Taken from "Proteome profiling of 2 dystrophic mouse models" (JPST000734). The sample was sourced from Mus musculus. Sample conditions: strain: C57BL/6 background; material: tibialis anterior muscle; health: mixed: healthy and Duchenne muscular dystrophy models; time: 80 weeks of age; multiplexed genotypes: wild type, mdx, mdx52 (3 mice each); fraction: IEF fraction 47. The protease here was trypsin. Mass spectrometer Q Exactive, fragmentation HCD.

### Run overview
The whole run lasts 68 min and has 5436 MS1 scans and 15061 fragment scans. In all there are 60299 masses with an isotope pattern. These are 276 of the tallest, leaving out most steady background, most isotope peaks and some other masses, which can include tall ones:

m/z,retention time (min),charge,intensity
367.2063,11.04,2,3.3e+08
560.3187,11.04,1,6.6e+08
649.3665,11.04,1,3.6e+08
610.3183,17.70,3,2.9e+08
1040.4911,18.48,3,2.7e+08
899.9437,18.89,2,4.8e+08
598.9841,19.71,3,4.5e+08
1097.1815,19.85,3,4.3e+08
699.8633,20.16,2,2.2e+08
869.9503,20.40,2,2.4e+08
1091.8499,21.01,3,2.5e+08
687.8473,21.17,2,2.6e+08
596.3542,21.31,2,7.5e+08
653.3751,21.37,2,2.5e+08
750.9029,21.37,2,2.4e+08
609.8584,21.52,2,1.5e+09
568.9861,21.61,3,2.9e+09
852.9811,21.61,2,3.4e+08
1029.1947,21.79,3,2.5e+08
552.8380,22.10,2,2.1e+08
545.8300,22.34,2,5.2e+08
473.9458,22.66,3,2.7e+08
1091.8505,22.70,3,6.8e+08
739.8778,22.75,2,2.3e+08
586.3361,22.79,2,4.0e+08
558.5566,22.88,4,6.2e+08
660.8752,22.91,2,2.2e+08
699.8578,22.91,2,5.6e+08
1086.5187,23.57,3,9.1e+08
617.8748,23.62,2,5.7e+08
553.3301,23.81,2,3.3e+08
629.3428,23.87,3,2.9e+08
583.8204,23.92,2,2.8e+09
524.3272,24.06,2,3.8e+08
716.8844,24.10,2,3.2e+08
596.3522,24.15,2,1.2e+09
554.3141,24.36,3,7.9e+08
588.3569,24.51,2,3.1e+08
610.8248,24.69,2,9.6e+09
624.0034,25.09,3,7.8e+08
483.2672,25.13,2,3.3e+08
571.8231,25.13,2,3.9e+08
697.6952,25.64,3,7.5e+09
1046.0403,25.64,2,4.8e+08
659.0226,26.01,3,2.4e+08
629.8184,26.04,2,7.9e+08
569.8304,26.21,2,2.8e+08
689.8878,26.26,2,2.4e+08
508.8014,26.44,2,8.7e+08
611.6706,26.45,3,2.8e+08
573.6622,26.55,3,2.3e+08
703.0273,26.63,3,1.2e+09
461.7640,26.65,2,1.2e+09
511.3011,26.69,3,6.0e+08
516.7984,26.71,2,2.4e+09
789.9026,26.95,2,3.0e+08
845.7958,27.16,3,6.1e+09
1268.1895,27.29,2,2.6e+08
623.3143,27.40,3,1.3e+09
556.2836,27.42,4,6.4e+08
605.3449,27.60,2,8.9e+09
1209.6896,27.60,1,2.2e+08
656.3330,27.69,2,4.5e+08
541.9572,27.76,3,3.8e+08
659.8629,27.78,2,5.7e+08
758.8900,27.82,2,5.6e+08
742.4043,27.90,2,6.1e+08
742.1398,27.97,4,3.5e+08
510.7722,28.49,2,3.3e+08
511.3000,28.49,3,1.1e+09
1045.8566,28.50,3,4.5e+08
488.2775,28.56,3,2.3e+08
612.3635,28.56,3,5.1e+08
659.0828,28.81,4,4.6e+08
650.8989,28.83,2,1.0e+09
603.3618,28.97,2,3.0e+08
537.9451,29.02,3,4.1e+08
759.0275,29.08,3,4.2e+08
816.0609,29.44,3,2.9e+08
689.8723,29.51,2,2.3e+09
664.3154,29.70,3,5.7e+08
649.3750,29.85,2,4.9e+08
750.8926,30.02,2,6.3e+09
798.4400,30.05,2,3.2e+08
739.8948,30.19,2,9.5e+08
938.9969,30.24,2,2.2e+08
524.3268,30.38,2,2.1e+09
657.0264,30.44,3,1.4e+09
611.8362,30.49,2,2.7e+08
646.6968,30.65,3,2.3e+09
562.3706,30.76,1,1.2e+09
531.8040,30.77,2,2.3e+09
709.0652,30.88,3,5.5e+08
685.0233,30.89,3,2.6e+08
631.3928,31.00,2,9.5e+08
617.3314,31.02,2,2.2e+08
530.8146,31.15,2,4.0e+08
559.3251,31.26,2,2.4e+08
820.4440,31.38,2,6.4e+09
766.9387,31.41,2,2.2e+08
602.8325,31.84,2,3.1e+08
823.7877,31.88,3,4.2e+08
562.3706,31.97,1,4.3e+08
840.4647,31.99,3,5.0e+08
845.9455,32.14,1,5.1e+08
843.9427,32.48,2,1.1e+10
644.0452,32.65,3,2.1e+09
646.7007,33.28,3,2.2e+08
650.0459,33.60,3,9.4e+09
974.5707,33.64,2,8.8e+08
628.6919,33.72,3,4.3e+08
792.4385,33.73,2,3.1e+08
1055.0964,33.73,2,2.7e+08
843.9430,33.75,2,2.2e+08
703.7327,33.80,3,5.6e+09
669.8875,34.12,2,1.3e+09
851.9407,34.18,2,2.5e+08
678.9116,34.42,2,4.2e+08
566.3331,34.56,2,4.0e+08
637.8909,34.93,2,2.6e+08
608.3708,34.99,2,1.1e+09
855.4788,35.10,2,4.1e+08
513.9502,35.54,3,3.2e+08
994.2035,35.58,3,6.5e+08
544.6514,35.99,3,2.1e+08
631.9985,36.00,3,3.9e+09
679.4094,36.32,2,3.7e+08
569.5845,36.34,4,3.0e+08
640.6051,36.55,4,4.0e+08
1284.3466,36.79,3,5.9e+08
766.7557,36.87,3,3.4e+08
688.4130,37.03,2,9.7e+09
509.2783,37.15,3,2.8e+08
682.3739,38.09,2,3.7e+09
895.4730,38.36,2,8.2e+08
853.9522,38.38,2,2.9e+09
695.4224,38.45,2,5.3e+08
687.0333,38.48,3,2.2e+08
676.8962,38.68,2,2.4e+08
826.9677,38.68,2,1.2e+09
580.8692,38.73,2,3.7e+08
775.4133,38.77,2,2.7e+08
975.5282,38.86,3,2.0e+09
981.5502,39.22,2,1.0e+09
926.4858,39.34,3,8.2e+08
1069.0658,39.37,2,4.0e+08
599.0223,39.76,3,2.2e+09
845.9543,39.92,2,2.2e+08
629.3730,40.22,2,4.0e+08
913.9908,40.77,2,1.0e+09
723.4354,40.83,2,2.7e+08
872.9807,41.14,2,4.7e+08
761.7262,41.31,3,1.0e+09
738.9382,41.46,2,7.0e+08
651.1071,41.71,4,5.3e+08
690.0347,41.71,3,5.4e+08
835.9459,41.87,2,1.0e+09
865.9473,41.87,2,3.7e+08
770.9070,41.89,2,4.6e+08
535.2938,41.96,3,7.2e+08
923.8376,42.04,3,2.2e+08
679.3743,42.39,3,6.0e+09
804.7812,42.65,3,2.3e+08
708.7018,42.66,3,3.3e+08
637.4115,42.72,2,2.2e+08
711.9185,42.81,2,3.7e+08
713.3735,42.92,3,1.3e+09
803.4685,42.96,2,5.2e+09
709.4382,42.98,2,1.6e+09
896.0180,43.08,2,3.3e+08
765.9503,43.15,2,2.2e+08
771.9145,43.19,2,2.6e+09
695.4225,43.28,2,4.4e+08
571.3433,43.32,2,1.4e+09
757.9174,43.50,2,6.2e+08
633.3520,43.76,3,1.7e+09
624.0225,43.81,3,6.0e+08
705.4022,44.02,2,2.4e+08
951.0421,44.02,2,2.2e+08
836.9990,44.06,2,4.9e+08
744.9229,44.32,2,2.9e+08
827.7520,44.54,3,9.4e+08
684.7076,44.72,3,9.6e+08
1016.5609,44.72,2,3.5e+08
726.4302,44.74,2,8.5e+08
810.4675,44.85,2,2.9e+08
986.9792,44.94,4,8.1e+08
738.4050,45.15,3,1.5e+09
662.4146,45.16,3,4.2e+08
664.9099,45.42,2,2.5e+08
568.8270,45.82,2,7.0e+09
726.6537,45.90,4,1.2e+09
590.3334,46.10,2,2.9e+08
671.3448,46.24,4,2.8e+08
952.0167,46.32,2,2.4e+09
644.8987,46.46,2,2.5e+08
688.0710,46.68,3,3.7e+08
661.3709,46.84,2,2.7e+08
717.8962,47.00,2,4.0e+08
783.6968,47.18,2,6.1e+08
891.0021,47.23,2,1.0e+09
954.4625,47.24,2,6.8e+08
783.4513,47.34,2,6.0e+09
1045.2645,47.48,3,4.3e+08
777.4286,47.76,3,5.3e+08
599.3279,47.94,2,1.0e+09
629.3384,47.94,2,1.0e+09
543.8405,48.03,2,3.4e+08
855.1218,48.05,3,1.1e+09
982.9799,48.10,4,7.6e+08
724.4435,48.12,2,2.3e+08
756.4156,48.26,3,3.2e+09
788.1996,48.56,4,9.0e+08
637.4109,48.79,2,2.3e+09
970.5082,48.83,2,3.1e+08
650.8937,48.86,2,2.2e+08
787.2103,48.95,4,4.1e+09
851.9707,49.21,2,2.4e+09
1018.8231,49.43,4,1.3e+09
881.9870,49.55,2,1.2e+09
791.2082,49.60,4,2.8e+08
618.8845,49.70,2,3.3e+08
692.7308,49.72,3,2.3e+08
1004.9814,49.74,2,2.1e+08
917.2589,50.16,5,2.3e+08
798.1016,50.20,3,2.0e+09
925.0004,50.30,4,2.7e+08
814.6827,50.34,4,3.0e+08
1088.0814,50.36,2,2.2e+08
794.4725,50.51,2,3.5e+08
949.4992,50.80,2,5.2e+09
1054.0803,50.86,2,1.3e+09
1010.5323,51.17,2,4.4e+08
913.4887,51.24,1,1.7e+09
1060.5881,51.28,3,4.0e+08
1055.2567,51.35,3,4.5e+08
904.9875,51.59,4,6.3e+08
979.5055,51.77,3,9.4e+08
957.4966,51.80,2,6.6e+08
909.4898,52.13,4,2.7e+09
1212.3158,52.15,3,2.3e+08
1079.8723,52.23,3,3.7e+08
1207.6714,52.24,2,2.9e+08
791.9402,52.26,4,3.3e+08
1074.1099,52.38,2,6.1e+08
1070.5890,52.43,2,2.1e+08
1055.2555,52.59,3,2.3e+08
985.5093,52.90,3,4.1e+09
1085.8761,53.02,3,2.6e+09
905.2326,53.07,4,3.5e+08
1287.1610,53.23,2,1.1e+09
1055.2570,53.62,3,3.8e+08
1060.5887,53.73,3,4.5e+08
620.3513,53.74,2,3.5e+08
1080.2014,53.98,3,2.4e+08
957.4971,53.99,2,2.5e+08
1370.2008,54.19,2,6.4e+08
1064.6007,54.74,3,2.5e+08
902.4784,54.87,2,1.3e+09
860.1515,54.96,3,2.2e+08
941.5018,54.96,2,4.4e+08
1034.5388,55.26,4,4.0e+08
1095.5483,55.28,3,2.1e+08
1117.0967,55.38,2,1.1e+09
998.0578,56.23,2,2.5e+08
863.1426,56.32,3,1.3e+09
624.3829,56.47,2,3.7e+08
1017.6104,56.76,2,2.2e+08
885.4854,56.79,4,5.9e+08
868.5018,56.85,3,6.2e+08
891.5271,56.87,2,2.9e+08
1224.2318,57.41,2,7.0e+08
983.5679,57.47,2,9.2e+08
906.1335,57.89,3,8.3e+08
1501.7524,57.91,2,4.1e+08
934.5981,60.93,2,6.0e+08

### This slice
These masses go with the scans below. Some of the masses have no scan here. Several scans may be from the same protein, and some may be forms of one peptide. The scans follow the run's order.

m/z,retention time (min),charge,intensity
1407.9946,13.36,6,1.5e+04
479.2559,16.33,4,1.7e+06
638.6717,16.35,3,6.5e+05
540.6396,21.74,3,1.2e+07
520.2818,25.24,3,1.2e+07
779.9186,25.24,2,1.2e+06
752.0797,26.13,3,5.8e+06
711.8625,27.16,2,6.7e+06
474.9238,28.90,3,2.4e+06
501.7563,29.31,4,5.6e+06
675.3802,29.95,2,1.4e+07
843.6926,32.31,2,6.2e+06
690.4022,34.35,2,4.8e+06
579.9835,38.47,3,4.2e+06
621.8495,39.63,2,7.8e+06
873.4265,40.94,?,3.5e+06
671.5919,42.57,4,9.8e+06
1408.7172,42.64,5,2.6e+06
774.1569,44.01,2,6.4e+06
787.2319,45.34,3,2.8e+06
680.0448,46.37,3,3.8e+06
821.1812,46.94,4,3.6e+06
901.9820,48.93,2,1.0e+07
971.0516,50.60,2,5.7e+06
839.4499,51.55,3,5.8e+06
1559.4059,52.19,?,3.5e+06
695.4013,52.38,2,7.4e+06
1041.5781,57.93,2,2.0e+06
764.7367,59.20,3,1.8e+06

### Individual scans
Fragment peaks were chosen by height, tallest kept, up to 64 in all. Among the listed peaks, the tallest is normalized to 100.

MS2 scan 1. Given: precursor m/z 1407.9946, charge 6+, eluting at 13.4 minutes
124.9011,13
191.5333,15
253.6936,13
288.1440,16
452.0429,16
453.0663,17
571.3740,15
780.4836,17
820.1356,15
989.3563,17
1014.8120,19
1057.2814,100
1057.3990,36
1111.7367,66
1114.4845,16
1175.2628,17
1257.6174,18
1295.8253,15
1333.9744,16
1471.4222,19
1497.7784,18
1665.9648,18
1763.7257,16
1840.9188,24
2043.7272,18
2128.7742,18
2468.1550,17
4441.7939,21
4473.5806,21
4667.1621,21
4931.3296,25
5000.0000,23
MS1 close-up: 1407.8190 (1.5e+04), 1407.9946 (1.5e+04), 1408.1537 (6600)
Top candidate: no confident match

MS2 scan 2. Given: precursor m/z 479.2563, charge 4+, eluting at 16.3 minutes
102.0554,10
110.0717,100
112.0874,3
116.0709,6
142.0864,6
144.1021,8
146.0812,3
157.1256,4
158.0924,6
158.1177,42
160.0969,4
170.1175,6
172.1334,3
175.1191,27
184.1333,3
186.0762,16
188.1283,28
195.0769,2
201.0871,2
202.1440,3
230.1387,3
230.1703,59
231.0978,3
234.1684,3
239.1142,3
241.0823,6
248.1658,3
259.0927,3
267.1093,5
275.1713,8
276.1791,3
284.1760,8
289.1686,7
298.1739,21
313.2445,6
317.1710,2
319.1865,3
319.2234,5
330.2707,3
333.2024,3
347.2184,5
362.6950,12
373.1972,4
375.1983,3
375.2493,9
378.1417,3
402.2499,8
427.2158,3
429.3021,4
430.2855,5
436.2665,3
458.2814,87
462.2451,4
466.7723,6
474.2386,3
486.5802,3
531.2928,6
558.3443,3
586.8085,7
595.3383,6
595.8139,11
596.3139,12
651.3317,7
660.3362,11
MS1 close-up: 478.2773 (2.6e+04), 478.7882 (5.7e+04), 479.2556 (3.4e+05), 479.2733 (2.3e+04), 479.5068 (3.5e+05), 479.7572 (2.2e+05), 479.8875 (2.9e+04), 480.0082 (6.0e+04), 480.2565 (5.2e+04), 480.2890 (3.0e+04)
Top candidate: (tmt)-K(succ)HEEEEAK(tmt)AER
Confidence: 90%
Peak annotations: 102.0554 immonium E, 110.0717 immonium H, 112.0874 immonium R-NH3, 158.0924 y1-NH3, 175.1191 y1, 201.0871 int. EA, 230.1703 tag ion, 231.0978 int. EE-CO, 239.1142 int. HE-CO, 241.0823 int. EE-H2O, 259.0927 int. EE, 267.1093 int. HE, 289.1686 b2-H2O++, 298.1739 b2++, 362.6950 b3++, 375.1983 y3, 402.2499 y5++, 427.2158 b4++, 429.3021 int. AK(tmt), 430.2855 a1, 458.2814 b1, 466.7723 y6++, 531.2928 y7++, 558.3443 int. EAK(tmt), 586.8085 y8-H2O++, 595.3383 b2, 595.8139 y8++, 596.3139 y8++ isotope, 651.3317 y9-H2O++, 660.3362 y9++

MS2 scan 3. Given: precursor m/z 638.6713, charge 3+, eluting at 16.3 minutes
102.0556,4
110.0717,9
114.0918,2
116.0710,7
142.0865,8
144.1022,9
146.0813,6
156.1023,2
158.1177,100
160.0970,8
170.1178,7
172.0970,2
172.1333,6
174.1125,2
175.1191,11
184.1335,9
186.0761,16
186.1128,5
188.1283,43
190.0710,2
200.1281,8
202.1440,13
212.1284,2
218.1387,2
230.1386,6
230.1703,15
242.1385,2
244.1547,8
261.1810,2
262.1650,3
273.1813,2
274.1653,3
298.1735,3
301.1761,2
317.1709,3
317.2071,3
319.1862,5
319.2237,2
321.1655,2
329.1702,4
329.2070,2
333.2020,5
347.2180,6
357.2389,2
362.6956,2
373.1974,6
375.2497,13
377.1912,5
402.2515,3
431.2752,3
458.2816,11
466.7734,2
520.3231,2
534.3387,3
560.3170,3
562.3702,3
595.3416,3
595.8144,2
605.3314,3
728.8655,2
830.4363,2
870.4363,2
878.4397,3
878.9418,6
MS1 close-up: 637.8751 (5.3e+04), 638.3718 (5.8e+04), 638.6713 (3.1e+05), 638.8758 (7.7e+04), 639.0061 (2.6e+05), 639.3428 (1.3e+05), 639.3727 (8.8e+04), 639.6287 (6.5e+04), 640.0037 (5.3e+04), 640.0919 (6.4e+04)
Top candidate: (tmt)-K(succ)HEEEEAK(tmt)AER
Confidence: 40%
Peak annotations: 102.0556 immonium E, 110.0717 immonium H, 175.1191 y1, 230.1703 tag ion, 298.1735 b2++, 362.6956 b3++, 402.2515 y5++, 458.2816 b1, 466.7734 y6++, 595.3416 b2, 595.8144 y8++, 728.8655 y10++

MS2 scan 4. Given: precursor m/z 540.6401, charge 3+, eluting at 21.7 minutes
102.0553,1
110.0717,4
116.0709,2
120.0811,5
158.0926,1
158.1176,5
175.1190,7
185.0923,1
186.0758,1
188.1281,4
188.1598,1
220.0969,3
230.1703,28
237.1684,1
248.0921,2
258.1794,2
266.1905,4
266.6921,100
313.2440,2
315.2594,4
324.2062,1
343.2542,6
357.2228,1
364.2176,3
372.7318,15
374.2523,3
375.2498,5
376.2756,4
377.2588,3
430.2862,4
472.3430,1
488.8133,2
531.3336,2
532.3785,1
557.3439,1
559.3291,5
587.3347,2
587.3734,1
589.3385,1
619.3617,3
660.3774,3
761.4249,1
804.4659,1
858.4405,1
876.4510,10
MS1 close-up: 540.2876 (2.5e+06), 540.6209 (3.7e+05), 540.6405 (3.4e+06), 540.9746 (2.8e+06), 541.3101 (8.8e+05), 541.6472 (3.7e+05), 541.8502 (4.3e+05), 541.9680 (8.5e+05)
Top candidate: (tmt)-LSETTDPDK(tmt)R
Confidence: 99%
Peak annotations: 102.0553 immonium E, 158.0926 y1-NH3, 175.1190 y1, 230.1703 tag ion, 258.1794 y2-NH3++, 266.6921 y2++, 315.2594 a1, 324.2062 y3++, 343.2542 b1, 364.2176 y4-NH3++, 372.7318 y4++, 430.2862 b2, 531.3336 a3, 532.3785 y2, 559.3291 b3, 660.3774 b4, 761.4249 b5, 858.4405 b6-H2O, 876.4510 b6

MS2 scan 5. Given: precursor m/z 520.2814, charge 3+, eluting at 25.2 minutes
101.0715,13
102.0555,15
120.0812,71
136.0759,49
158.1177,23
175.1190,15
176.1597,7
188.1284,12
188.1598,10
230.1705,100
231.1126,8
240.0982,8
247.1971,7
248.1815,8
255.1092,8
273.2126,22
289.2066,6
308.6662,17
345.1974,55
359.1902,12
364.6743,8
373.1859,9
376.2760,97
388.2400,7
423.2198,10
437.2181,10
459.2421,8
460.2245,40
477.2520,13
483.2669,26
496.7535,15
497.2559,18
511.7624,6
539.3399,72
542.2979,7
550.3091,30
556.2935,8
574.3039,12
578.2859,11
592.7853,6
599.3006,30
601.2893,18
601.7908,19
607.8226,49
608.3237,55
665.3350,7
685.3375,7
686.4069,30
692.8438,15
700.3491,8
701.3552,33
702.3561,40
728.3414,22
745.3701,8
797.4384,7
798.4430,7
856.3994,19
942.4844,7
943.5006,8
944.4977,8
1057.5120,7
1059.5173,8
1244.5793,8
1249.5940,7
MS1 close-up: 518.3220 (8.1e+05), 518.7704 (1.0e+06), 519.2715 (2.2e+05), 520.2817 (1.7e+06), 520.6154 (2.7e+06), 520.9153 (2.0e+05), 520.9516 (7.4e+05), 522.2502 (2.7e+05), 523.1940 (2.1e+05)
Top candidate: (tmt)-DDREQFYK(tmt)
Confidence: 99%
Peak annotations: 101.0715 immonium Q, 102.0555 immonium E, 120.0812 immonium F, 136.0759 immonium Y, 230.1705 tag ion, 308.6662 b3++, 345.1974 b1, 364.6743 b4-NH3++, 373.1859 b4++, 376.2760 y1, 437.2181 b5++, 460.2245 b2, 539.3399 y2, 550.3091 y6++, 599.3006 b3-NH3, 607.8226 y7++, 608.3237 y7++ isotope, 686.4069 y3, 728.3414 b4-NH3, 745.3701 b4, 797.4384 y4-NH3, 798.4430 y4-NH3 isotope, 856.3994 b5-NH3, 943.5006 y5, 944.4977 y5 isotope

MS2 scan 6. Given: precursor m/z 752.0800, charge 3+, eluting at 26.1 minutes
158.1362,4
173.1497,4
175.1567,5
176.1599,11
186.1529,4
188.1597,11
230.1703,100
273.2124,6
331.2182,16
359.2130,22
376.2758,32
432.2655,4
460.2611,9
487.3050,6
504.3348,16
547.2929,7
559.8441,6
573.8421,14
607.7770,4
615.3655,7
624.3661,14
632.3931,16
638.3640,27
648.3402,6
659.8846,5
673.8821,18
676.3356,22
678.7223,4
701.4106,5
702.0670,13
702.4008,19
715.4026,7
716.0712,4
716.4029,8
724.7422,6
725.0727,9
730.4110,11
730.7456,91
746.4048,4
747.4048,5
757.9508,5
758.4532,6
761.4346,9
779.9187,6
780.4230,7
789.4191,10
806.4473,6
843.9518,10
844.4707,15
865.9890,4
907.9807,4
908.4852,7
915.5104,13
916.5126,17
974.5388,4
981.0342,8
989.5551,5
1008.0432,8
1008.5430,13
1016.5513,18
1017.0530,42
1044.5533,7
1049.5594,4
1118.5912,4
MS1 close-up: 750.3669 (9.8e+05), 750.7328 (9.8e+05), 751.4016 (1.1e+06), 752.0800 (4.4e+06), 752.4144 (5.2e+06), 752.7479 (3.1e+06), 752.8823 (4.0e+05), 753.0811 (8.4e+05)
Top candidate: (tmt)-ETSELK(tmt)EAM(ox)EQQK(tmt)
Confidence: 99%
Peak annotations: 230.1703 tag ion, 331.2182 a1, 359.2130 b1, 376.2758 y1, 432.2655 a2, 460.2611 b2, 487.3050 y2-NH3, 504.3348 y2, 547.2929 b3, 573.8421 b6++, 615.3655 y3-NH3, 632.3931 y3, 638.3640 b7++, 648.3402 a4, 673.8821 b8++, 676.3356 b4, 730.7456 parent-CH4SO+++, 746.4048 parent-NH3+++, 747.4048 b9++, 761.4346 y4, 789.4191 b5, 844.4707 y5-CH4SO, 915.5104 y6-CH4SO, 1044.5533 y7-CH4SO

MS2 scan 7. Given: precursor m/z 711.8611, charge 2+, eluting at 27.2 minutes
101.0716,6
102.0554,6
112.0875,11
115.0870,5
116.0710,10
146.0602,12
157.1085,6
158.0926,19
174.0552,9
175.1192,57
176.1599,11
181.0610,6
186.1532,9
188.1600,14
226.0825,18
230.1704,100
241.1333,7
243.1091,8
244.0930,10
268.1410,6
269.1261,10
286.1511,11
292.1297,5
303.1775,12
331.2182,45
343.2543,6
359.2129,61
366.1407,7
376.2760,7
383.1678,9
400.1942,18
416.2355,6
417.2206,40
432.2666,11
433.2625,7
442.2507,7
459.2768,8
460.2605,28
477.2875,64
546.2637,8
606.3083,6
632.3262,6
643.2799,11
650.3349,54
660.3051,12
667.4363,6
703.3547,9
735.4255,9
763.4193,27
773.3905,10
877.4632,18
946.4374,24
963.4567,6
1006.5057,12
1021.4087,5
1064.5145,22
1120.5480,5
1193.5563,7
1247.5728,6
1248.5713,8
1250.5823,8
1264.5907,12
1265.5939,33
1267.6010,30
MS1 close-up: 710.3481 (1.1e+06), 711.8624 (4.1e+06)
Top candidate: (tmt)-ETW(kyn)LNENQR
Confidence: 90%
Peak annotations: 101.0716 immonium Q, 102.0554 immonium E, 112.0875 immonium R-NH3, 157.1085 y1-H2O, 158.0926 y1-NH3, 175.1192 y1, 226.0825 int. NE-H2O, 230.1704 tag ion, 243.1091 int. NQ, 244.0930 int. NE, 286.1511 y2-NH3, 292.1297 int. TW(kyn), 303.1775 y2, 331.2182 a1, 359.2129 b1, 400.1942 y3-NH3, 417.2206 y3, 432.2666 a2, 442.2507 b2-H2O, 460.2605 b2, 546.2637 y4, 632.3262 b3-H2O, 643.2799 y5-NH3, 650.3349 b3, 660.3051 y5, 703.3547 parent-NH3++, 735.4255 a4, 763.4193 b4, 773.3905 y6, 877.4632 b5, 946.4374 y7-NH3, 963.4567 y7, 1006.5057 b6, 1064.5145 y8, 1120.5480 b7

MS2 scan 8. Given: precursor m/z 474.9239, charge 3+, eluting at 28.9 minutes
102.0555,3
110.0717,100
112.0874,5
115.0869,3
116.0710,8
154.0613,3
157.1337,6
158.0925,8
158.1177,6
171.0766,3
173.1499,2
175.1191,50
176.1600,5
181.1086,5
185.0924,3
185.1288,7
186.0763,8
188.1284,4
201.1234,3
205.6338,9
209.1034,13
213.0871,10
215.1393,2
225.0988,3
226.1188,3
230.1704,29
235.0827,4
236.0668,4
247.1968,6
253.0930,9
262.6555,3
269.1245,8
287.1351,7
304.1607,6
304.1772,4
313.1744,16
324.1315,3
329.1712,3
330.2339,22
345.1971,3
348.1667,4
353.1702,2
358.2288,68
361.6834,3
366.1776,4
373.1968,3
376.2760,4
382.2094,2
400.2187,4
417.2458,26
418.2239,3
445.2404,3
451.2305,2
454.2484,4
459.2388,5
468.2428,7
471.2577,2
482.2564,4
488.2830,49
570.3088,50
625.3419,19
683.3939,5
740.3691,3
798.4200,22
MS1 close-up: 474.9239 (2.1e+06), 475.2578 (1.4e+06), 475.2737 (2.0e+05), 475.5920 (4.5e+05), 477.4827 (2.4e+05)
Top candidate: (tmt)-QPDLDHALER
Confidence: 99%
Peak annotations: 102.0555 immonium E, 110.0717 immonium H, 112.0874 immonium R-NH3, 157.1337 int. AL-CO, 158.0925 y1-NH3, 175.1191 y1, 181.1086 int. HA-CO, 185.0924 int. PD-CO, 185.1288 int. AL, 209.1034 int. HA, 213.0871 int. PD, 225.0988 int. DH-CO, 230.1704 tag ion, 253.0930 int. DH, 287.1351 y2-NH3, 304.1607 y2, 313.1744 y5++, 324.1315 int. DHA, 330.2339 a1, 358.2288 b1, 361.6834 y6-H2O++, 366.1776 int. LDH, 400.2187 y3-NH3, 417.2458 y3, 418.2239 y7-H2O++, 451.2305 int. HALE, 459.2388 b6-H2O++, 468.2428 b6++, 471.2577 y4-NH3, 488.2830 y4, 570.3088 b3, 625.3419 y5, 683.3939 b4, 740.3691 y6, 798.4200 b5

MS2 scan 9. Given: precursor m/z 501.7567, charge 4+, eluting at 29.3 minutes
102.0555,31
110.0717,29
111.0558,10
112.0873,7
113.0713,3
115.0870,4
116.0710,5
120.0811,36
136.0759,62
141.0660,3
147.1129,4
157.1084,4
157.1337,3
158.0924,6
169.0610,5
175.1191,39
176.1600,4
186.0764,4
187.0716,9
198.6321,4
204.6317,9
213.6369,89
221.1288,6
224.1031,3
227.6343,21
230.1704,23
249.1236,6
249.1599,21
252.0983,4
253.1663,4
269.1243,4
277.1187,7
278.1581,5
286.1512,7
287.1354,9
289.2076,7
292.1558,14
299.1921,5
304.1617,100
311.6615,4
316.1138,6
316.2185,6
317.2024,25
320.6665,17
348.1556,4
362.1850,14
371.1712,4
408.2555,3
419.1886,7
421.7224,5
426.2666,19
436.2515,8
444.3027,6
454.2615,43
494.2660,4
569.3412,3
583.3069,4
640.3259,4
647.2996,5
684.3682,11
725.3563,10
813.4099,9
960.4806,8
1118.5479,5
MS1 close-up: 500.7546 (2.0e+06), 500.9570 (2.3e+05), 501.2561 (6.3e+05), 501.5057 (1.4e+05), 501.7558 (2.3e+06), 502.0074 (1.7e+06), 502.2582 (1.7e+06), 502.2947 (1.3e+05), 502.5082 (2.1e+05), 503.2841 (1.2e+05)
Top candidate: (tmt)-SHEGTFEAIRLDDER
Confidence: 99%
Peak annotations: 102.0555 immonium E, 110.0717 immonium H, 112.0873 immonium R-NH3, 120.0811 immonium F, 157.1084 y1-H2O, 158.0924 y1-NH3, 169.0610 int. EG-H2O, 175.1191 y1, 187.0716 int. EG, 221.1288 int. TF-CO, 227.6343 b2++, 230.1704 tag ion, 249.1236 int. TF, 277.1187 int. FE, 286.1512 y2-H2O, 287.1354 y2-NH3, 289.2076 a1, 292.1558 b3++, 304.1617 y2, 311.6615 b4-H2O++, 317.2024 b1, 320.6665 b4++, 348.1556 int. FEA, 362.1850 b5-H2O++, 419.1886 y3, 426.2666 a2, 436.2515 b2-H2O, 454.2615 b2, 494.2660 y8++, 583.3069 b3, 640.3259 b4, 647.2996 y5

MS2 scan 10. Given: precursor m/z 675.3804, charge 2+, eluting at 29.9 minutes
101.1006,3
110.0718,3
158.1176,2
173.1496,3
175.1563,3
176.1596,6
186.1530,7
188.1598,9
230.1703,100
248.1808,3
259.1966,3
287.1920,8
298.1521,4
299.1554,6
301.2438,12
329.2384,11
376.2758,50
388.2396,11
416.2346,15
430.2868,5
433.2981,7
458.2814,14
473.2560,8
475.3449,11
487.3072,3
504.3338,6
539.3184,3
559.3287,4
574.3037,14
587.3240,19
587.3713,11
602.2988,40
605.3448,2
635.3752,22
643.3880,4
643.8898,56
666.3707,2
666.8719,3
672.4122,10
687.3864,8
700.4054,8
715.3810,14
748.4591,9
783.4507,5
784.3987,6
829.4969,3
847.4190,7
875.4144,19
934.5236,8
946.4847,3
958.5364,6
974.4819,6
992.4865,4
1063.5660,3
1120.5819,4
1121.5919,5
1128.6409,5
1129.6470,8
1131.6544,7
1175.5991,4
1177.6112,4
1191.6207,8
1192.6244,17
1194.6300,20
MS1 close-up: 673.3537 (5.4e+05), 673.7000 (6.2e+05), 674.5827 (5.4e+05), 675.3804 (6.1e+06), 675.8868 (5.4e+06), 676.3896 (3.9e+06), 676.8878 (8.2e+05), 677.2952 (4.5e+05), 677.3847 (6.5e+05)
Top candidate: (tmt)-GEGEIC(cam)VK(tmt)
Confidence: 99%
Peak annotations: 230.1703 tag ion, 259.1966 a1, 287.1920 b1, 376.2758 y1, 388.2396 a2, 416.2346 b2, 473.2560 b3, 475.3449 y2, 574.3037 a4, 602.2988 b4, 635.3752 y3, 666.3707 parent-H2O++, 666.8719 parent-NH3++, 687.3864 a5, 715.3810 b5, 748.4591 y4, 847.4190 a6, 875.4144 b6, 934.5236 y6, 946.4847 a7, 974.4819 b7, 1063.5660 y7

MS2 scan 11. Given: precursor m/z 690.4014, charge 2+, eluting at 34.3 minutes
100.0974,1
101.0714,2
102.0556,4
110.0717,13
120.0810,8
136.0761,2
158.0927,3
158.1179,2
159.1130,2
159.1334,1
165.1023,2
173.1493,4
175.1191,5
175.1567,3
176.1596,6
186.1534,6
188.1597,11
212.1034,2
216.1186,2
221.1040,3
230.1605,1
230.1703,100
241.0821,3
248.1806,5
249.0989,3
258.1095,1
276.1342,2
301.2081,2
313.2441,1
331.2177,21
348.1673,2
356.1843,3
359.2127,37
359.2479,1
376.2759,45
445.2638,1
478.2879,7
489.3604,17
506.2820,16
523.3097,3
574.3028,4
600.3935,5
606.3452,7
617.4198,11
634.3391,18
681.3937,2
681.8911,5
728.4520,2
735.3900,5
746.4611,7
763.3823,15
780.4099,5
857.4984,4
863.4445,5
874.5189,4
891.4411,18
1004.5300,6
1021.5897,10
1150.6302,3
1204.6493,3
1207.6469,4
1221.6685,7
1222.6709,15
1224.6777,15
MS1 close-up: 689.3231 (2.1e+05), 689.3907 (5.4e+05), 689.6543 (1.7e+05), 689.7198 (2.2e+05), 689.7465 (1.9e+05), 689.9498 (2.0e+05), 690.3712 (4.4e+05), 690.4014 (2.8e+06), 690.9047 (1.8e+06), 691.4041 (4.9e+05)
Top candidate: (tmt)-EFQEQLK(tmt)
Confidence: 99%
Peak annotations: 101.0714 immonium Q, 102.0556 immonium E, 120.0810 immonium F, 230.1703 tag ion, 258.1095 int. QE, 276.1342 int. FQ, 331.2177 a1, 359.2127 b1, 359.2479 y1-NH3, 376.2759 y1, 478.2879 a2, 489.3604 y2, 506.2820 b2, 600.3935 y3-NH3, 606.3452 a3, 617.4198 y3, 634.3391 b3, 681.3937 parent-H2O++, 681.8911 parent-NH3++, 728.4520 y4-H2O, 735.3900 a4, 746.4611 y4, 763.3823 b4, 857.4984 y5-NH3, 863.4445 a5, 874.5189 y5, 891.4411 b5, 1004.5300 b6, 1021.5897 y6

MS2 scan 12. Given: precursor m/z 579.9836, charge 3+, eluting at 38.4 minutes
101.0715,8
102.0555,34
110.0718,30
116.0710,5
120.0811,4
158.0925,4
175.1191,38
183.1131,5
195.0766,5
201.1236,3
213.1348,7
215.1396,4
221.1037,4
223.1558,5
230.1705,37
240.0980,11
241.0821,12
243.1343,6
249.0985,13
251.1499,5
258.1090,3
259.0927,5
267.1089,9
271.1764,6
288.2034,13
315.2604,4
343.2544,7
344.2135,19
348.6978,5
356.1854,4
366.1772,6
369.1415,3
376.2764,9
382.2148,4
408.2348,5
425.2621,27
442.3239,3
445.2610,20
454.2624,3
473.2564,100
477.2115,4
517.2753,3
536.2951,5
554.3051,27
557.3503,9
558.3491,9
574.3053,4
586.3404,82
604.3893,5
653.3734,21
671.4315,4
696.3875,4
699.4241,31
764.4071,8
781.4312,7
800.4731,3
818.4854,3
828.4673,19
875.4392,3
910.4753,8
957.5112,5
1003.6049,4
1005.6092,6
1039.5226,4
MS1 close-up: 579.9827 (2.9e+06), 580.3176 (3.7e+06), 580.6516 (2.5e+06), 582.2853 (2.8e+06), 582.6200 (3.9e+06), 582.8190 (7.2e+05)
Top candidate: (tmt)-NELLEEQVEHIR
Confidence: 99%
Peak annotations: 101.0715 immonium Q, 102.0555 immonium E, 110.0718 immonium H, 158.0925 y1-NH3, 175.1191 y1, 213.1348 y3++, 215.1396 int. EL-CO, 223.1558 int. HI-CO, 230.1705 tag ion, 240.0980 int. EQ-H2O, 241.0821 int. EE-H2O, 243.1343 int. EL, 249.0985 int. EH-H2O, 251.1499 int. HI, 258.1090 int. EQ, 259.0927 int. EE, 267.1089 int. EH, 271.1764 y2-NH3, 288.2034 y2, 344.2135 b1, 366.1772 int. VEH, 382.2148 y6-H2O++, 408.2348 y3-NH3, 425.2621 y3, 445.2610 a2, 473.2564 b2, 536.2951 y4-H2O, 554.3051 y4, 558.3491 a3, 574.3053 parent-NH3+++, 586.3404 b3, 653.3734 y5, 671.4315 a4, 699.4241 b4, 764.4071 y6-NH3, 781.4312 y6, 800.4731 a5, 828.4673 b5, 910.4753 y7, 957.5112 b6, 1039.5226 y8

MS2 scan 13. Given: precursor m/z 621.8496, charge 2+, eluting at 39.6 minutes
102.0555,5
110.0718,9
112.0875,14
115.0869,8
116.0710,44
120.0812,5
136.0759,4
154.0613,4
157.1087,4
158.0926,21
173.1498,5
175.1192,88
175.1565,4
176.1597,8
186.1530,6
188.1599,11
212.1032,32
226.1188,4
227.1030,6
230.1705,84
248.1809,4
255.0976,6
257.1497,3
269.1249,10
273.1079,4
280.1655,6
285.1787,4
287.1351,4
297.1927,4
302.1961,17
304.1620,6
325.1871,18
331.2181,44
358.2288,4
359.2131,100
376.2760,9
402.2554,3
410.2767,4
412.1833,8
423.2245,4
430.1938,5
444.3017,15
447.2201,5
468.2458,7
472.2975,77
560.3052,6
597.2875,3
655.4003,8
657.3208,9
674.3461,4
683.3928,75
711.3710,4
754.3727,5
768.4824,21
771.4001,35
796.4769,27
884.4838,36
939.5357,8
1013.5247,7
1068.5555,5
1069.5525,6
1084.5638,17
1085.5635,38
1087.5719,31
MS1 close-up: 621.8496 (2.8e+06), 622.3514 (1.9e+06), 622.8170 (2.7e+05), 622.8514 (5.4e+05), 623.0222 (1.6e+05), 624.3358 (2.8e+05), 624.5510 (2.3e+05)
Top candidate: (tmt)-ELPNIE(me)ER
Confidence: 90%
Peak annotations: 102.0555 immonium E, 112.0875 immonium R-NH3, 157.1087 y1-H2O, 158.0926 y1-NH3, 175.1192 y1, 212.1032 int. PN, 230.1705 tag ion, 255.0976 int. E(me)E-H2O, 257.1497 int. IE(me), 273.1079 int. E(me)E, 287.1351 y2-NH3, 304.1620 y2, 325.1871 int. LPN, 331.2181 a1, 359.2131 b1, 430.1938 y3-NH3, 444.3017 a2, 447.2201 y3, 468.2458 int. PNIE(me), 472.2975 b2, 560.3052 y4, 597.2875 int. PNIE(me)E, 655.4003 a4, 657.3208 y5-NH3, 674.3461 y5, 683.3928 b4, 754.3727 y6-NH3, 768.4824 a5, 771.4001 y6, 796.4769 b5, 884.4838 y7, 939.5357 b6

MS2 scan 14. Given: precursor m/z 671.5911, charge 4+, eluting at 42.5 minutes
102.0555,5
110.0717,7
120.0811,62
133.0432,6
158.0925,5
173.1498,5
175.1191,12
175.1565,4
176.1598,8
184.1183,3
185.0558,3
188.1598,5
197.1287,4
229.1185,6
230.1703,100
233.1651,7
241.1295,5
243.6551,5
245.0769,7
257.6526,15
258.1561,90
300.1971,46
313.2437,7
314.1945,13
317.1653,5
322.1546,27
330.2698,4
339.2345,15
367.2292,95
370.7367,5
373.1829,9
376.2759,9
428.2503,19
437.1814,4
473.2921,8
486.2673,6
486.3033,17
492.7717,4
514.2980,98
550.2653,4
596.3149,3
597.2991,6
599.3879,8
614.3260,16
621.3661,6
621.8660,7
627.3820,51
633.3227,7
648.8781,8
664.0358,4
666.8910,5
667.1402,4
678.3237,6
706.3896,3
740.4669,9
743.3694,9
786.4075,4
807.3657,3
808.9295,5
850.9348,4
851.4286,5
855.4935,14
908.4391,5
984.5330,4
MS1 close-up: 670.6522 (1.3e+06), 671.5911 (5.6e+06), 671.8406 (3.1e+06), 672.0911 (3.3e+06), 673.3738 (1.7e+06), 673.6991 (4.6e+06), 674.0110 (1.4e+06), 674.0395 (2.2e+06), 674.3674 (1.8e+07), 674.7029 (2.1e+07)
Top candidate: (tmt)-HFILDEC(cam)DK(tmt)M(ox)LEQLDM(ox)R
Confidence: 99%
Peak annotations: 102.0555 immonium E, 110.0717 immonium H, 120.0811 immonium F, 133.0432 immonium C(cam), 158.0925 y1-NH3, 175.1191 y1, 184.1183 b1++, 229.1185 int. LD, 230.1703 tag ion, 245.0769 int. DE, 257.6526 b2++, 258.1561 y2-CH4SO, 314.1945 b3++, 322.1546 y2, 339.2345 a1, 367.2292 b1, 370.7367 b4++, 373.1829 y3-CH4SO, 428.2503 b5++, 437.1814 y3, 473.2921 int. DK(tmt), 486.2673 y4-CH4SO, 486.3033 a2, 492.7717 b6++, 514.2980 b2, 550.2653 y4, 599.3879 a3, 614.3260 y5-CH4SO, 627.3820 b3, 633.3227 int. C(cam)DK(tmt), 678.3237 y5, 740.4669 b4, 743.3694 y6-CH4SO, 807.3657 y6, 808.9295 b9++, 855.4935 b5, 984.5330 b6

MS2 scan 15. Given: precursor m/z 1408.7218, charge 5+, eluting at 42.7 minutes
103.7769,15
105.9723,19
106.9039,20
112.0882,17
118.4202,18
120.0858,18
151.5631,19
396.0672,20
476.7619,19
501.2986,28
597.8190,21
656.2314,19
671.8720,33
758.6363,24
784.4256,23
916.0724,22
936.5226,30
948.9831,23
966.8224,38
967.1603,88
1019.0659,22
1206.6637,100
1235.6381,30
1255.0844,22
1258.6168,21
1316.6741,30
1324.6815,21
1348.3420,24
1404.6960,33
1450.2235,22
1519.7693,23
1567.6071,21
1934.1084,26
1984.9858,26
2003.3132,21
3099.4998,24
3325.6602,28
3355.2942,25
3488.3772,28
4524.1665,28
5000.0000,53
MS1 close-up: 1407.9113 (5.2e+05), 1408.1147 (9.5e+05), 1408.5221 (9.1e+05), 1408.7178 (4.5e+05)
Top candidate: no confident match

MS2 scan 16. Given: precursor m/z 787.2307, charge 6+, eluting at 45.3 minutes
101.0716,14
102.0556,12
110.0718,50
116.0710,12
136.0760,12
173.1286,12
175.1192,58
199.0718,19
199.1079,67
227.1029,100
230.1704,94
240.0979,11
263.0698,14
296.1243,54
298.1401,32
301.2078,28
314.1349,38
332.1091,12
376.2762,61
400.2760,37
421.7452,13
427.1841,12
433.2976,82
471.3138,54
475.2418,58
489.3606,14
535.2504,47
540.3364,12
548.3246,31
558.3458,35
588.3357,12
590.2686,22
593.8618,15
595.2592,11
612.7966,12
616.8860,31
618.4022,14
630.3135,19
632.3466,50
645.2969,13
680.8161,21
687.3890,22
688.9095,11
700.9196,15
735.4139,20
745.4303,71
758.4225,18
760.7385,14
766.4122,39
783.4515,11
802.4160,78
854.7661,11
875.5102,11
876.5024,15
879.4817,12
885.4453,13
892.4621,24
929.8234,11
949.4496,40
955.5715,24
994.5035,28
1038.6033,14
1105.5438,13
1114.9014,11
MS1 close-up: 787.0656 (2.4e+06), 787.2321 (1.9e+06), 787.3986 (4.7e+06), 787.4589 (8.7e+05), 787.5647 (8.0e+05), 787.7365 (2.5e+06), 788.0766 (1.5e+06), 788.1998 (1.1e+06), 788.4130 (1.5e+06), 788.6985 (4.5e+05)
Top candidate: (tmt)-AVASEDM(ox)PESLPEAEQLLQQHAAIK(tmt)EEIDAHRDDYHR via the M+2 peak
Confidence: 85%
Peak annotations: 101.0716 immonium Q, 102.0556 immonium E, 110.0718 immonium H, 136.0760 immonium Y, 175.1192 y1, 230.1704 tag ion, 296.1243 int. PES-H2O, 298.1401 int. PEA, 301.2078 b1, 314.1349 int. PES, 332.1091 int. SED, 400.2760 b2, 427.1841 int. PEAE, 471.3138 b3, 475.2418 y3, 535.2504 y8++, 540.3364 b4-H2O, 558.3458 b4, 590.2686 y4, 687.3890 b5, 802.4160 b6, 929.8234 y21+++, 949.4496 b7

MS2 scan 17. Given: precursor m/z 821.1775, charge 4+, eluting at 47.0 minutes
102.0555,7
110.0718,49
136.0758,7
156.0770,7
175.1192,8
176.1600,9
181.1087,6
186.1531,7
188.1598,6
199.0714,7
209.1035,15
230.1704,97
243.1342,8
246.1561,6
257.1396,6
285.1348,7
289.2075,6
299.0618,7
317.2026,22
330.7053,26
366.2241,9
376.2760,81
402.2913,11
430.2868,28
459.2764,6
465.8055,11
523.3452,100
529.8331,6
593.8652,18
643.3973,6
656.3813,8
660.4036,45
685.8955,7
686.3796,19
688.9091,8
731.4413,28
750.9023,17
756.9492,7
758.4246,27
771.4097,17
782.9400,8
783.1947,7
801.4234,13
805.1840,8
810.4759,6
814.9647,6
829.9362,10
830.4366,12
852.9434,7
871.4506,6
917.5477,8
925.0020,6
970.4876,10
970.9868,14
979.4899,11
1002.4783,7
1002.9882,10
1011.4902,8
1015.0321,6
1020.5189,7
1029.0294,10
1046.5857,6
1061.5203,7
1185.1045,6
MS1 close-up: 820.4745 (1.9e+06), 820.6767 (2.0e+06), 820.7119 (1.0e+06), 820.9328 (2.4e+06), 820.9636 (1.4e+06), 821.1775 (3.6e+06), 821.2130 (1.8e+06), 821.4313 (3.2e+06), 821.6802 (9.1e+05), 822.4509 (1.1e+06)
Top candidate: (tmt)-SLPEDENK(tmt)ETGM(ox)ESVIESVAHFK(tmt) via the M+2 peak
Confidence: 90%
Peak annotations: 102.0555 immonium E, 110.0718 immonium H, 181.1087 int. AH-CO, 209.1035 int. AH, 230.1704 tag ion, 243.1342 int. IE, 257.1396 int. HF-CO, 285.1348 int. HF, 289.2075 a1, 317.2026 b1, 330.7053 y3++, 366.2241 y4++, 376.2760 y1, 402.2913 a2, 430.2868 b2, 459.2764 y6++, 523.3452 y2, 656.3813 b4, 660.4036 y3, 686.3796 b8++, 731.4413 y4, 750.9023 b9++, 771.4097 b5, 801.4234 b10++, 829.9362 b11++, 830.4366 b11++ isotope, 917.5477 y6, 1002.4783 b14-H2O++, 1002.9882 b14-H2O++ isotope, 1011.4902 b14++, 1046.5857 y7

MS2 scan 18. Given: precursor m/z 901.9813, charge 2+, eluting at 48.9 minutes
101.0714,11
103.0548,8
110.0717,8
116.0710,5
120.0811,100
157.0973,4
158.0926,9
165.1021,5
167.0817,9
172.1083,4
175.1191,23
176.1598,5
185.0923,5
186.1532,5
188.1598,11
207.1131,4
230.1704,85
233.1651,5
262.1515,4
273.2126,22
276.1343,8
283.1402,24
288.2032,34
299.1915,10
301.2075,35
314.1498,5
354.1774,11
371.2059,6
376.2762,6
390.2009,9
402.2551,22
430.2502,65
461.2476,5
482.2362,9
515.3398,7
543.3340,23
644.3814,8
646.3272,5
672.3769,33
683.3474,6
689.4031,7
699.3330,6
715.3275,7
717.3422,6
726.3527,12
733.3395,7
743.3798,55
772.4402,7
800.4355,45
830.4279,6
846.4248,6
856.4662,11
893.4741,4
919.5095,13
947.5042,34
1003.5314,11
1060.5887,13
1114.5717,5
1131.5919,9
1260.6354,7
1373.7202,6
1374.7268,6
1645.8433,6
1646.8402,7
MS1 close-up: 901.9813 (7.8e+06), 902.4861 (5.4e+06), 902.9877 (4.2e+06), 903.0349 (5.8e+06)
Top candidate: (tmt)-AELEQFIPGQAQSR
Confidence: 99%
Peak annotations: 101.0714 immonium Q, 120.0811 immonium F, 158.0926 y1-NH3, 175.1191 y1, 230.1704 tag ion, 262.1515 y2, 273.2126 a1, 276.1343 int. QF, 283.1402 int. PGQ, 301.2075 b1, 354.1774 int. PGQA, 402.2551 a2, 430.2502 b2, 461.2476 y4, 482.2362 int. PGQAQ, 515.3398 a3, 543.3340 b3, 644.3814 a4, 646.3272 y6, 672.3769 b4, 726.3527 y7-NH3, 743.3798 y7, 772.4402 a5, 800.4355 b5, 856.4662 y8, 893.4741 parent-NH3++, 919.5095 a6, 947.5042 b6, 1003.5314 y9, 1060.5887 b7, 1114.5717 y10-NH3, 1131.5919 y10, 1260.6354 y11, 1373.7202 y12, 1374.7268 y12 isotope

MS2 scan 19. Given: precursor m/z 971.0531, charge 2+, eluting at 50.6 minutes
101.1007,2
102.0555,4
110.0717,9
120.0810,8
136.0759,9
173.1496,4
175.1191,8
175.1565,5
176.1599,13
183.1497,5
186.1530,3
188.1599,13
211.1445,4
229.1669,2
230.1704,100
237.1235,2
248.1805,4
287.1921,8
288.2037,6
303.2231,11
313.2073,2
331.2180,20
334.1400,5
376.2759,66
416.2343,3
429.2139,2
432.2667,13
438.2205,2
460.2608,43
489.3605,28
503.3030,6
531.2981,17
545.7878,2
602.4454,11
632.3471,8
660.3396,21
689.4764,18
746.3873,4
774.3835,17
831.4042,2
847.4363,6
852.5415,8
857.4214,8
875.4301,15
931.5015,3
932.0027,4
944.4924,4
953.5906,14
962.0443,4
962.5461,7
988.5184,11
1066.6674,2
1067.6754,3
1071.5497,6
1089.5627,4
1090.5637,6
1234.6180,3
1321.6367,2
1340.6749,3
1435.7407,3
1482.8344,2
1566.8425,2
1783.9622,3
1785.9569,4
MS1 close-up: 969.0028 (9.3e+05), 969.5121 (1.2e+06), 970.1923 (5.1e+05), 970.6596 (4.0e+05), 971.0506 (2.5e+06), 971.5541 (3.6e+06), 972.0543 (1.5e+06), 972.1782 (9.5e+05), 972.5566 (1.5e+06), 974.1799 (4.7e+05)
Top candidate: (tmt)-TEAENTITYSLLK(tmt)
Confidence: 99%
Peak annotations: 102.0555 immonium E, 136.0759 immonium Y, 230.1704 tag ion, 303.2231 a1, 331.2180 b1, 376.2759 y1, 432.2667 a2, 460.2608 b2, 489.3605 y2, 503.3030 a3, 531.2981 b3, 602.4454 y3, 632.3471 a4, 660.3396 b4, 689.4764 y4, 746.3873 a5, 774.3835 b5, 847.4363 a6, 852.5415 y5, 857.4214 b6-H2O, 875.4301 b6, 953.5906 y6, 962.0443 parent-H2O++, 962.5461 parent-NH3++, 988.5184 b7, 1066.6674 y7, 1071.5497 b8-H2O, 1089.5627 b8, 1234.6180 b9-H2O, 1321.6367 b10-H2O

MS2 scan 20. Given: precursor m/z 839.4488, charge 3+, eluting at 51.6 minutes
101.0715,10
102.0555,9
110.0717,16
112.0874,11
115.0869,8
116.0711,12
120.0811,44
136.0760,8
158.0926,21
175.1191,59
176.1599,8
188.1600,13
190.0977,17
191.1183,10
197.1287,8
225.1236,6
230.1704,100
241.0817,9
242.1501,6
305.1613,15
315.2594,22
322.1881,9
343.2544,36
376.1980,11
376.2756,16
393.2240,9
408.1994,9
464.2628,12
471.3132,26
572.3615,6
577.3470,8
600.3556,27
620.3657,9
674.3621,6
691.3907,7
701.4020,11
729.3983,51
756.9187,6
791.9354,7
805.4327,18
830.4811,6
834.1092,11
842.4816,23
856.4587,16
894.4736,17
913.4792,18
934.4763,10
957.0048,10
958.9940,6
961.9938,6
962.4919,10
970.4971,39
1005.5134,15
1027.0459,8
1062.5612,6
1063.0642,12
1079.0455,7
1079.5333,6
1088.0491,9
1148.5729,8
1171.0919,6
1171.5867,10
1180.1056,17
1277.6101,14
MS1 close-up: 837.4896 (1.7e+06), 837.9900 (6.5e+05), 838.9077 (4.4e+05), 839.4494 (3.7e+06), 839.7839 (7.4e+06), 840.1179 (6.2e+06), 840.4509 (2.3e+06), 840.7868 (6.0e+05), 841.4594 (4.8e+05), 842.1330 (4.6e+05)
Top candidate: (tmt)-LQEEIQLREE(me)AENNLAAFR
Confidence: 80%
Alternative assignments: (tmt)-LQEEIQLRE(me)EAENNLAAFR 5%
Peak annotations, assuming the first: 101.0715 immonium Q, 102.0555 immonium E, 112.0874 immonium R-NH3, 120.0811 immonium F, 158.0926 y1-NH3, 175.1191 y1, 230.1704 tag ion, 242.1501 int. IQ, 305.1613 y2-NH3, 315.2594 a1, 322.1881 y2, 343.2544 b1, 376.1980 y3-NH3, 393.2240 y3, 464.2628 y4, 471.3132 b2, 572.3615 a3, 577.3470 y5, 600.3556 b3, 620.3657 b8++, 674.3621 y6-NH3, 691.3907 y6, 701.4020 a4, 729.3983 b4, 791.9354 b11++, 805.4327 y7, 842.4816 b5, 856.4587 b12++, 894.4736 y15++, 913.4792 b13++, 934.4763 y8, 958.9940 y16++, 961.9938 b14-NH3++, 962.4919 b14-NH3++ isotope, 970.4971 b14++, 1005.5134 y9, 1027.0459 b15++, 1062.5612 b16++, 1063.0642 b16++ isotope, 1148.5729 y10, 1277.6101 y11

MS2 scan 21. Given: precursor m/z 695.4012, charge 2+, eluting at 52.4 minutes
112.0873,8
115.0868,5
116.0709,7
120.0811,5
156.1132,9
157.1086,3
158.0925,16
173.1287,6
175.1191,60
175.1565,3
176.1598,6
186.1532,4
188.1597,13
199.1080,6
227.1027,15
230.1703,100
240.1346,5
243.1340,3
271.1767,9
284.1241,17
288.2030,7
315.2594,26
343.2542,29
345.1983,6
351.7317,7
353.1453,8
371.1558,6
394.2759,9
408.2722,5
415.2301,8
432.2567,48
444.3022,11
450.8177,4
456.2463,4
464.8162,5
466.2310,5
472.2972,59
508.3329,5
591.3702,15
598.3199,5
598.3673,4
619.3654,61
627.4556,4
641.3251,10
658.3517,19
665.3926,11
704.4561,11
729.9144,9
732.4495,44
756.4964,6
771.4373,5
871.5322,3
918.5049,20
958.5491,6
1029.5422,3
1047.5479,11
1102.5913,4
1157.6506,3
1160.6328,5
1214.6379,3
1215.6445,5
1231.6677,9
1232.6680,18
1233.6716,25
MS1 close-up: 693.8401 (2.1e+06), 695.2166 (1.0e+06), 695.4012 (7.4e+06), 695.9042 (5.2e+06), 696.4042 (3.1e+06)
Top candidate: (tmt)-LEFLPEGSLR
Confidence: 99%
Peak annotations: 112.0873 immonium R-NH3, 120.0811 immonium F, 157.1086 y1-H2O, 158.0925 y1-NH3, 175.1191 y1, 199.1080 int. PE-CO, 227.1027 int. PE, 230.1703 tag ion, 271.1767 y2-NH3, 284.1241 int. PEG, 288.2030 y2, 315.2594 a1, 343.2542 b1, 371.1558 int. PEGS, 415.2301 y4-NH3, 432.2567 y4, 444.3022 a2, 472.2972 b2, 591.3702 a3, 619.3654 b3, 641.3251 y6-NH3, 658.3517 y6, 704.4561 a4, 732.4495 b4, 771.4373 y7, 918.5049 y8, 958.5491 b6, 1029.5422 y9-H2O, 1047.5479 y9, 1102.5913 b8

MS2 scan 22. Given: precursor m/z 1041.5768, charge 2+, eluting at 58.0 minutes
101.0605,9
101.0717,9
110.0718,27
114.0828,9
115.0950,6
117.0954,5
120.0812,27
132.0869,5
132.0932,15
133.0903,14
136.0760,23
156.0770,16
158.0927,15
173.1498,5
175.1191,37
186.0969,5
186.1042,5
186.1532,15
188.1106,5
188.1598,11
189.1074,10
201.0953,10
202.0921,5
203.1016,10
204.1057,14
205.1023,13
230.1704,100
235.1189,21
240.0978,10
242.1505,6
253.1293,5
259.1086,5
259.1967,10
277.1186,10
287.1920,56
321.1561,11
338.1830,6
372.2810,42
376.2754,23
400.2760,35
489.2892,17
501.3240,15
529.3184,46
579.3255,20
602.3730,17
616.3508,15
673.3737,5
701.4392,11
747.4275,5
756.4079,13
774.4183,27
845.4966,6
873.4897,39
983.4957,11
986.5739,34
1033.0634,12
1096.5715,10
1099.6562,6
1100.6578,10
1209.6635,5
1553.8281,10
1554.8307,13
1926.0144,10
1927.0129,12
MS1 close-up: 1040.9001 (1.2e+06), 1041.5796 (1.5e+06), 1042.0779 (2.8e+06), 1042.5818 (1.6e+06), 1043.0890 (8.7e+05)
Top candidate: (tmt)-GLESGTVLIQFEQLYR
Confidence: 99%
Peak annotations: 101.0717 immonium Q, 120.0812 immonium F, 136.0760 immonium Y, 158.0927 y1-NH3, 175.1191 y1, 230.1704 tag ion, 242.1505 int. IQ, 259.1086 int. FE-H2O, 259.1967 a1, 277.1186 int. FE, 287.1920 b1, 321.1561 y2-NH3, 338.1830 y2, 372.2810 a2, 400.2760 b2, 501.3240 a3, 529.3184 b3, 579.3255 y4, 616.3508 b4, 673.3737 b5, 756.4079 b6-H2O, 774.4183 b6, 845.4966 a7, 873.4897 b7, 983.4957 y7, 986.5739 b8, 1033.0634 parent-NH3++, 1096.5715 y8, 1099.6562 b9, 1209.6635 y9, 1553.8281 y13, 1554.8307 y13 isotope

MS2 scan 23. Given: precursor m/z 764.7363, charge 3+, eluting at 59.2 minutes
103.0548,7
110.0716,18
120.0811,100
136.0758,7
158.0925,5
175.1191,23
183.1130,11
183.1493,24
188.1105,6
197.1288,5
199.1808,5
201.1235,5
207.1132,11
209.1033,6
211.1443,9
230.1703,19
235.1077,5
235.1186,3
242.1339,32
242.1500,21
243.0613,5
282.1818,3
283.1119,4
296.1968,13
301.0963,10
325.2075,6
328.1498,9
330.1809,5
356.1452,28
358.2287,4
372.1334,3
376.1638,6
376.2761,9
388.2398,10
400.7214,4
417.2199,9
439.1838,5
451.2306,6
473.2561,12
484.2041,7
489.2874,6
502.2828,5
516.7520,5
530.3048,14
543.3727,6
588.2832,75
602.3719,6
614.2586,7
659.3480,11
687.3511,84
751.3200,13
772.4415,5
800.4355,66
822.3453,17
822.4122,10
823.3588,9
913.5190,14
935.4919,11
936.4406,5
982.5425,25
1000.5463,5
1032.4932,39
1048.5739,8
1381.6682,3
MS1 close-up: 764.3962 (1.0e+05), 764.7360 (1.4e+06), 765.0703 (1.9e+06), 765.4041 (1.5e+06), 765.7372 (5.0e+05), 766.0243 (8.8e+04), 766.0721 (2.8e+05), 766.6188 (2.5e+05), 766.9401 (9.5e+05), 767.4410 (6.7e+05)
Top candidate: (tmt)-QDDVLISFLPLAHM(diox)FER
Confidence: 90%
Peak annotations: 110.0716 immonium H, 120.0811 immonium F, 158.0925 y1-NH3, 175.1191 y1, 183.1130 int. IS-H2O, 183.1493 int. LP-CO, 201.1235 int. IS, 207.1132 int. SF-CO, 209.1033 int. AH, 211.1443 int. LP, 230.1703 tag ion, 235.1077 int. SF, 282.1818 int. PLA, 301.0963 int. HM(diox), 358.2287 b1, 372.1334 int. AHM(diox), 376.1638 y5++, 451.2306 y3, 473.2561 b2, 516.7520 y8++, 588.2832 b3, 614.2586 y4, 687.3511 b4, 751.3200 y5, 772.4415 a5, 800.4355 b5, 913.5190 b6, 982.5425 b7-H2O, 1000.5463 b7, 1032.4932 y8

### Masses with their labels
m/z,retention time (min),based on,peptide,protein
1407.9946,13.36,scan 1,unknown,-
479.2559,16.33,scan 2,(tmt)-K(succ)HEEEEAK(tmt)AER,Psma4
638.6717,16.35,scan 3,(tmt)-K(succ)HEEEEAK(tmt)AER (only a guess),"Psma4, if the peptide is right"
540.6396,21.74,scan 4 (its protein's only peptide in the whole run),(tmt)-LSETTDPDK(tmt)R,Cars1 (rests on one peptide)
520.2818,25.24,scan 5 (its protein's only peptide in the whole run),(tmt)-DDREQFYK(tmt),Ube2g2 (rests on one peptide)
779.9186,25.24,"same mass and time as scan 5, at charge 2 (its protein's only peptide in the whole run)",(tmt)-DDREQFYK(tmt),Ube2g2 (rests on one peptide)
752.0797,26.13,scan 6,(tmt)-ETSELK(tmt)EAM(ox)EQQK(tmt),Rrbp1
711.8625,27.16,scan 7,(tmt)-ETW(kyn)LNENQR,Sptb
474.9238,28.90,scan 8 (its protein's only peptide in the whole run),(tmt)-QPDLDHALER,Gfm2 (rests on one peptide)
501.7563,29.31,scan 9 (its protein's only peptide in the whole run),(tmt)-SHEGTFEAIRLDDER,Col6a2 (rests on one peptide)
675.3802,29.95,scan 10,(tmt)-GEGEIC(cam)VK(tmt),Acsl6
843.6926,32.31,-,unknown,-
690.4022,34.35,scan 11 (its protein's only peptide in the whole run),(tmt)-EFQEQLK(tmt),Nup155 (rests on one peptide)
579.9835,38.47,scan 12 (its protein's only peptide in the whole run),(tmt)-NELLEEQVEHIR,Trak1 (rests on one peptide)
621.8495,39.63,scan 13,(tmt)-ELPNIE(me)ER,Col6a3
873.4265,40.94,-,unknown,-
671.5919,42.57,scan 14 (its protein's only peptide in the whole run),(tmt)-HFILDEC(cam)DK(tmt)M(ox)LEQLDM(ox)R,Ddx39b (rests on one peptide)
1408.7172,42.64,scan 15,unknown,-
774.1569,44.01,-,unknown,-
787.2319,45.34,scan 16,(tmt)-AVASEDM(ox)PESLPEAEQLLQQHAAIK(tmt)EEIDAHRDDYHR via the M+2 peak,Sptb
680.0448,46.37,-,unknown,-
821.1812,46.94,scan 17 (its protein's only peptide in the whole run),(tmt)-SLPEDENK(tmt)ETGM(ox)ESVIESVAHFK(tmt) via the M+2 peak,Ubr2 (rests on one peptide)
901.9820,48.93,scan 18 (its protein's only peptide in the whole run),(tmt)-AELEQFIPGQAQSR,Ccpg1 (rests on one peptide)
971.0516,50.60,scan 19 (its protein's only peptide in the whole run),(tmt)-TEAENTITYSLLK(tmt),Fcgr2 (rests on one peptide)
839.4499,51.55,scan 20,(tmt)-LQEEIQLREE(me)AENNLAAFR (site uncertain),Des
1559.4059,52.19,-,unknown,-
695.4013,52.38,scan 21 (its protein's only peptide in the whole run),(tmt)-LEFLPEGSLR,Hmcn2 (rests on one peptide)
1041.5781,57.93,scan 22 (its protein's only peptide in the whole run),(tmt)-GLESGTVLIQFEQLYR,Ptpn3 (rests on one peptide)
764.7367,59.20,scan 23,(tmt)-QDDVLISFLPLAHM(diox)FER,Acsl6

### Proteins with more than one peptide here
- Scans 7 and 16: 2 peptides of Spectrin beta chain, erythrocytic (Sptb, P15508). These scans cover residues 427-435 and 1075-1111 of its 2128 residues.
- Scans 10 and 23: 2 peptides of Long-chain-fatty-acid--CoA ligase 6 (Acsl6, Q91WC3). These scans cover residues 312-328 and 504-511 of its 697 residues.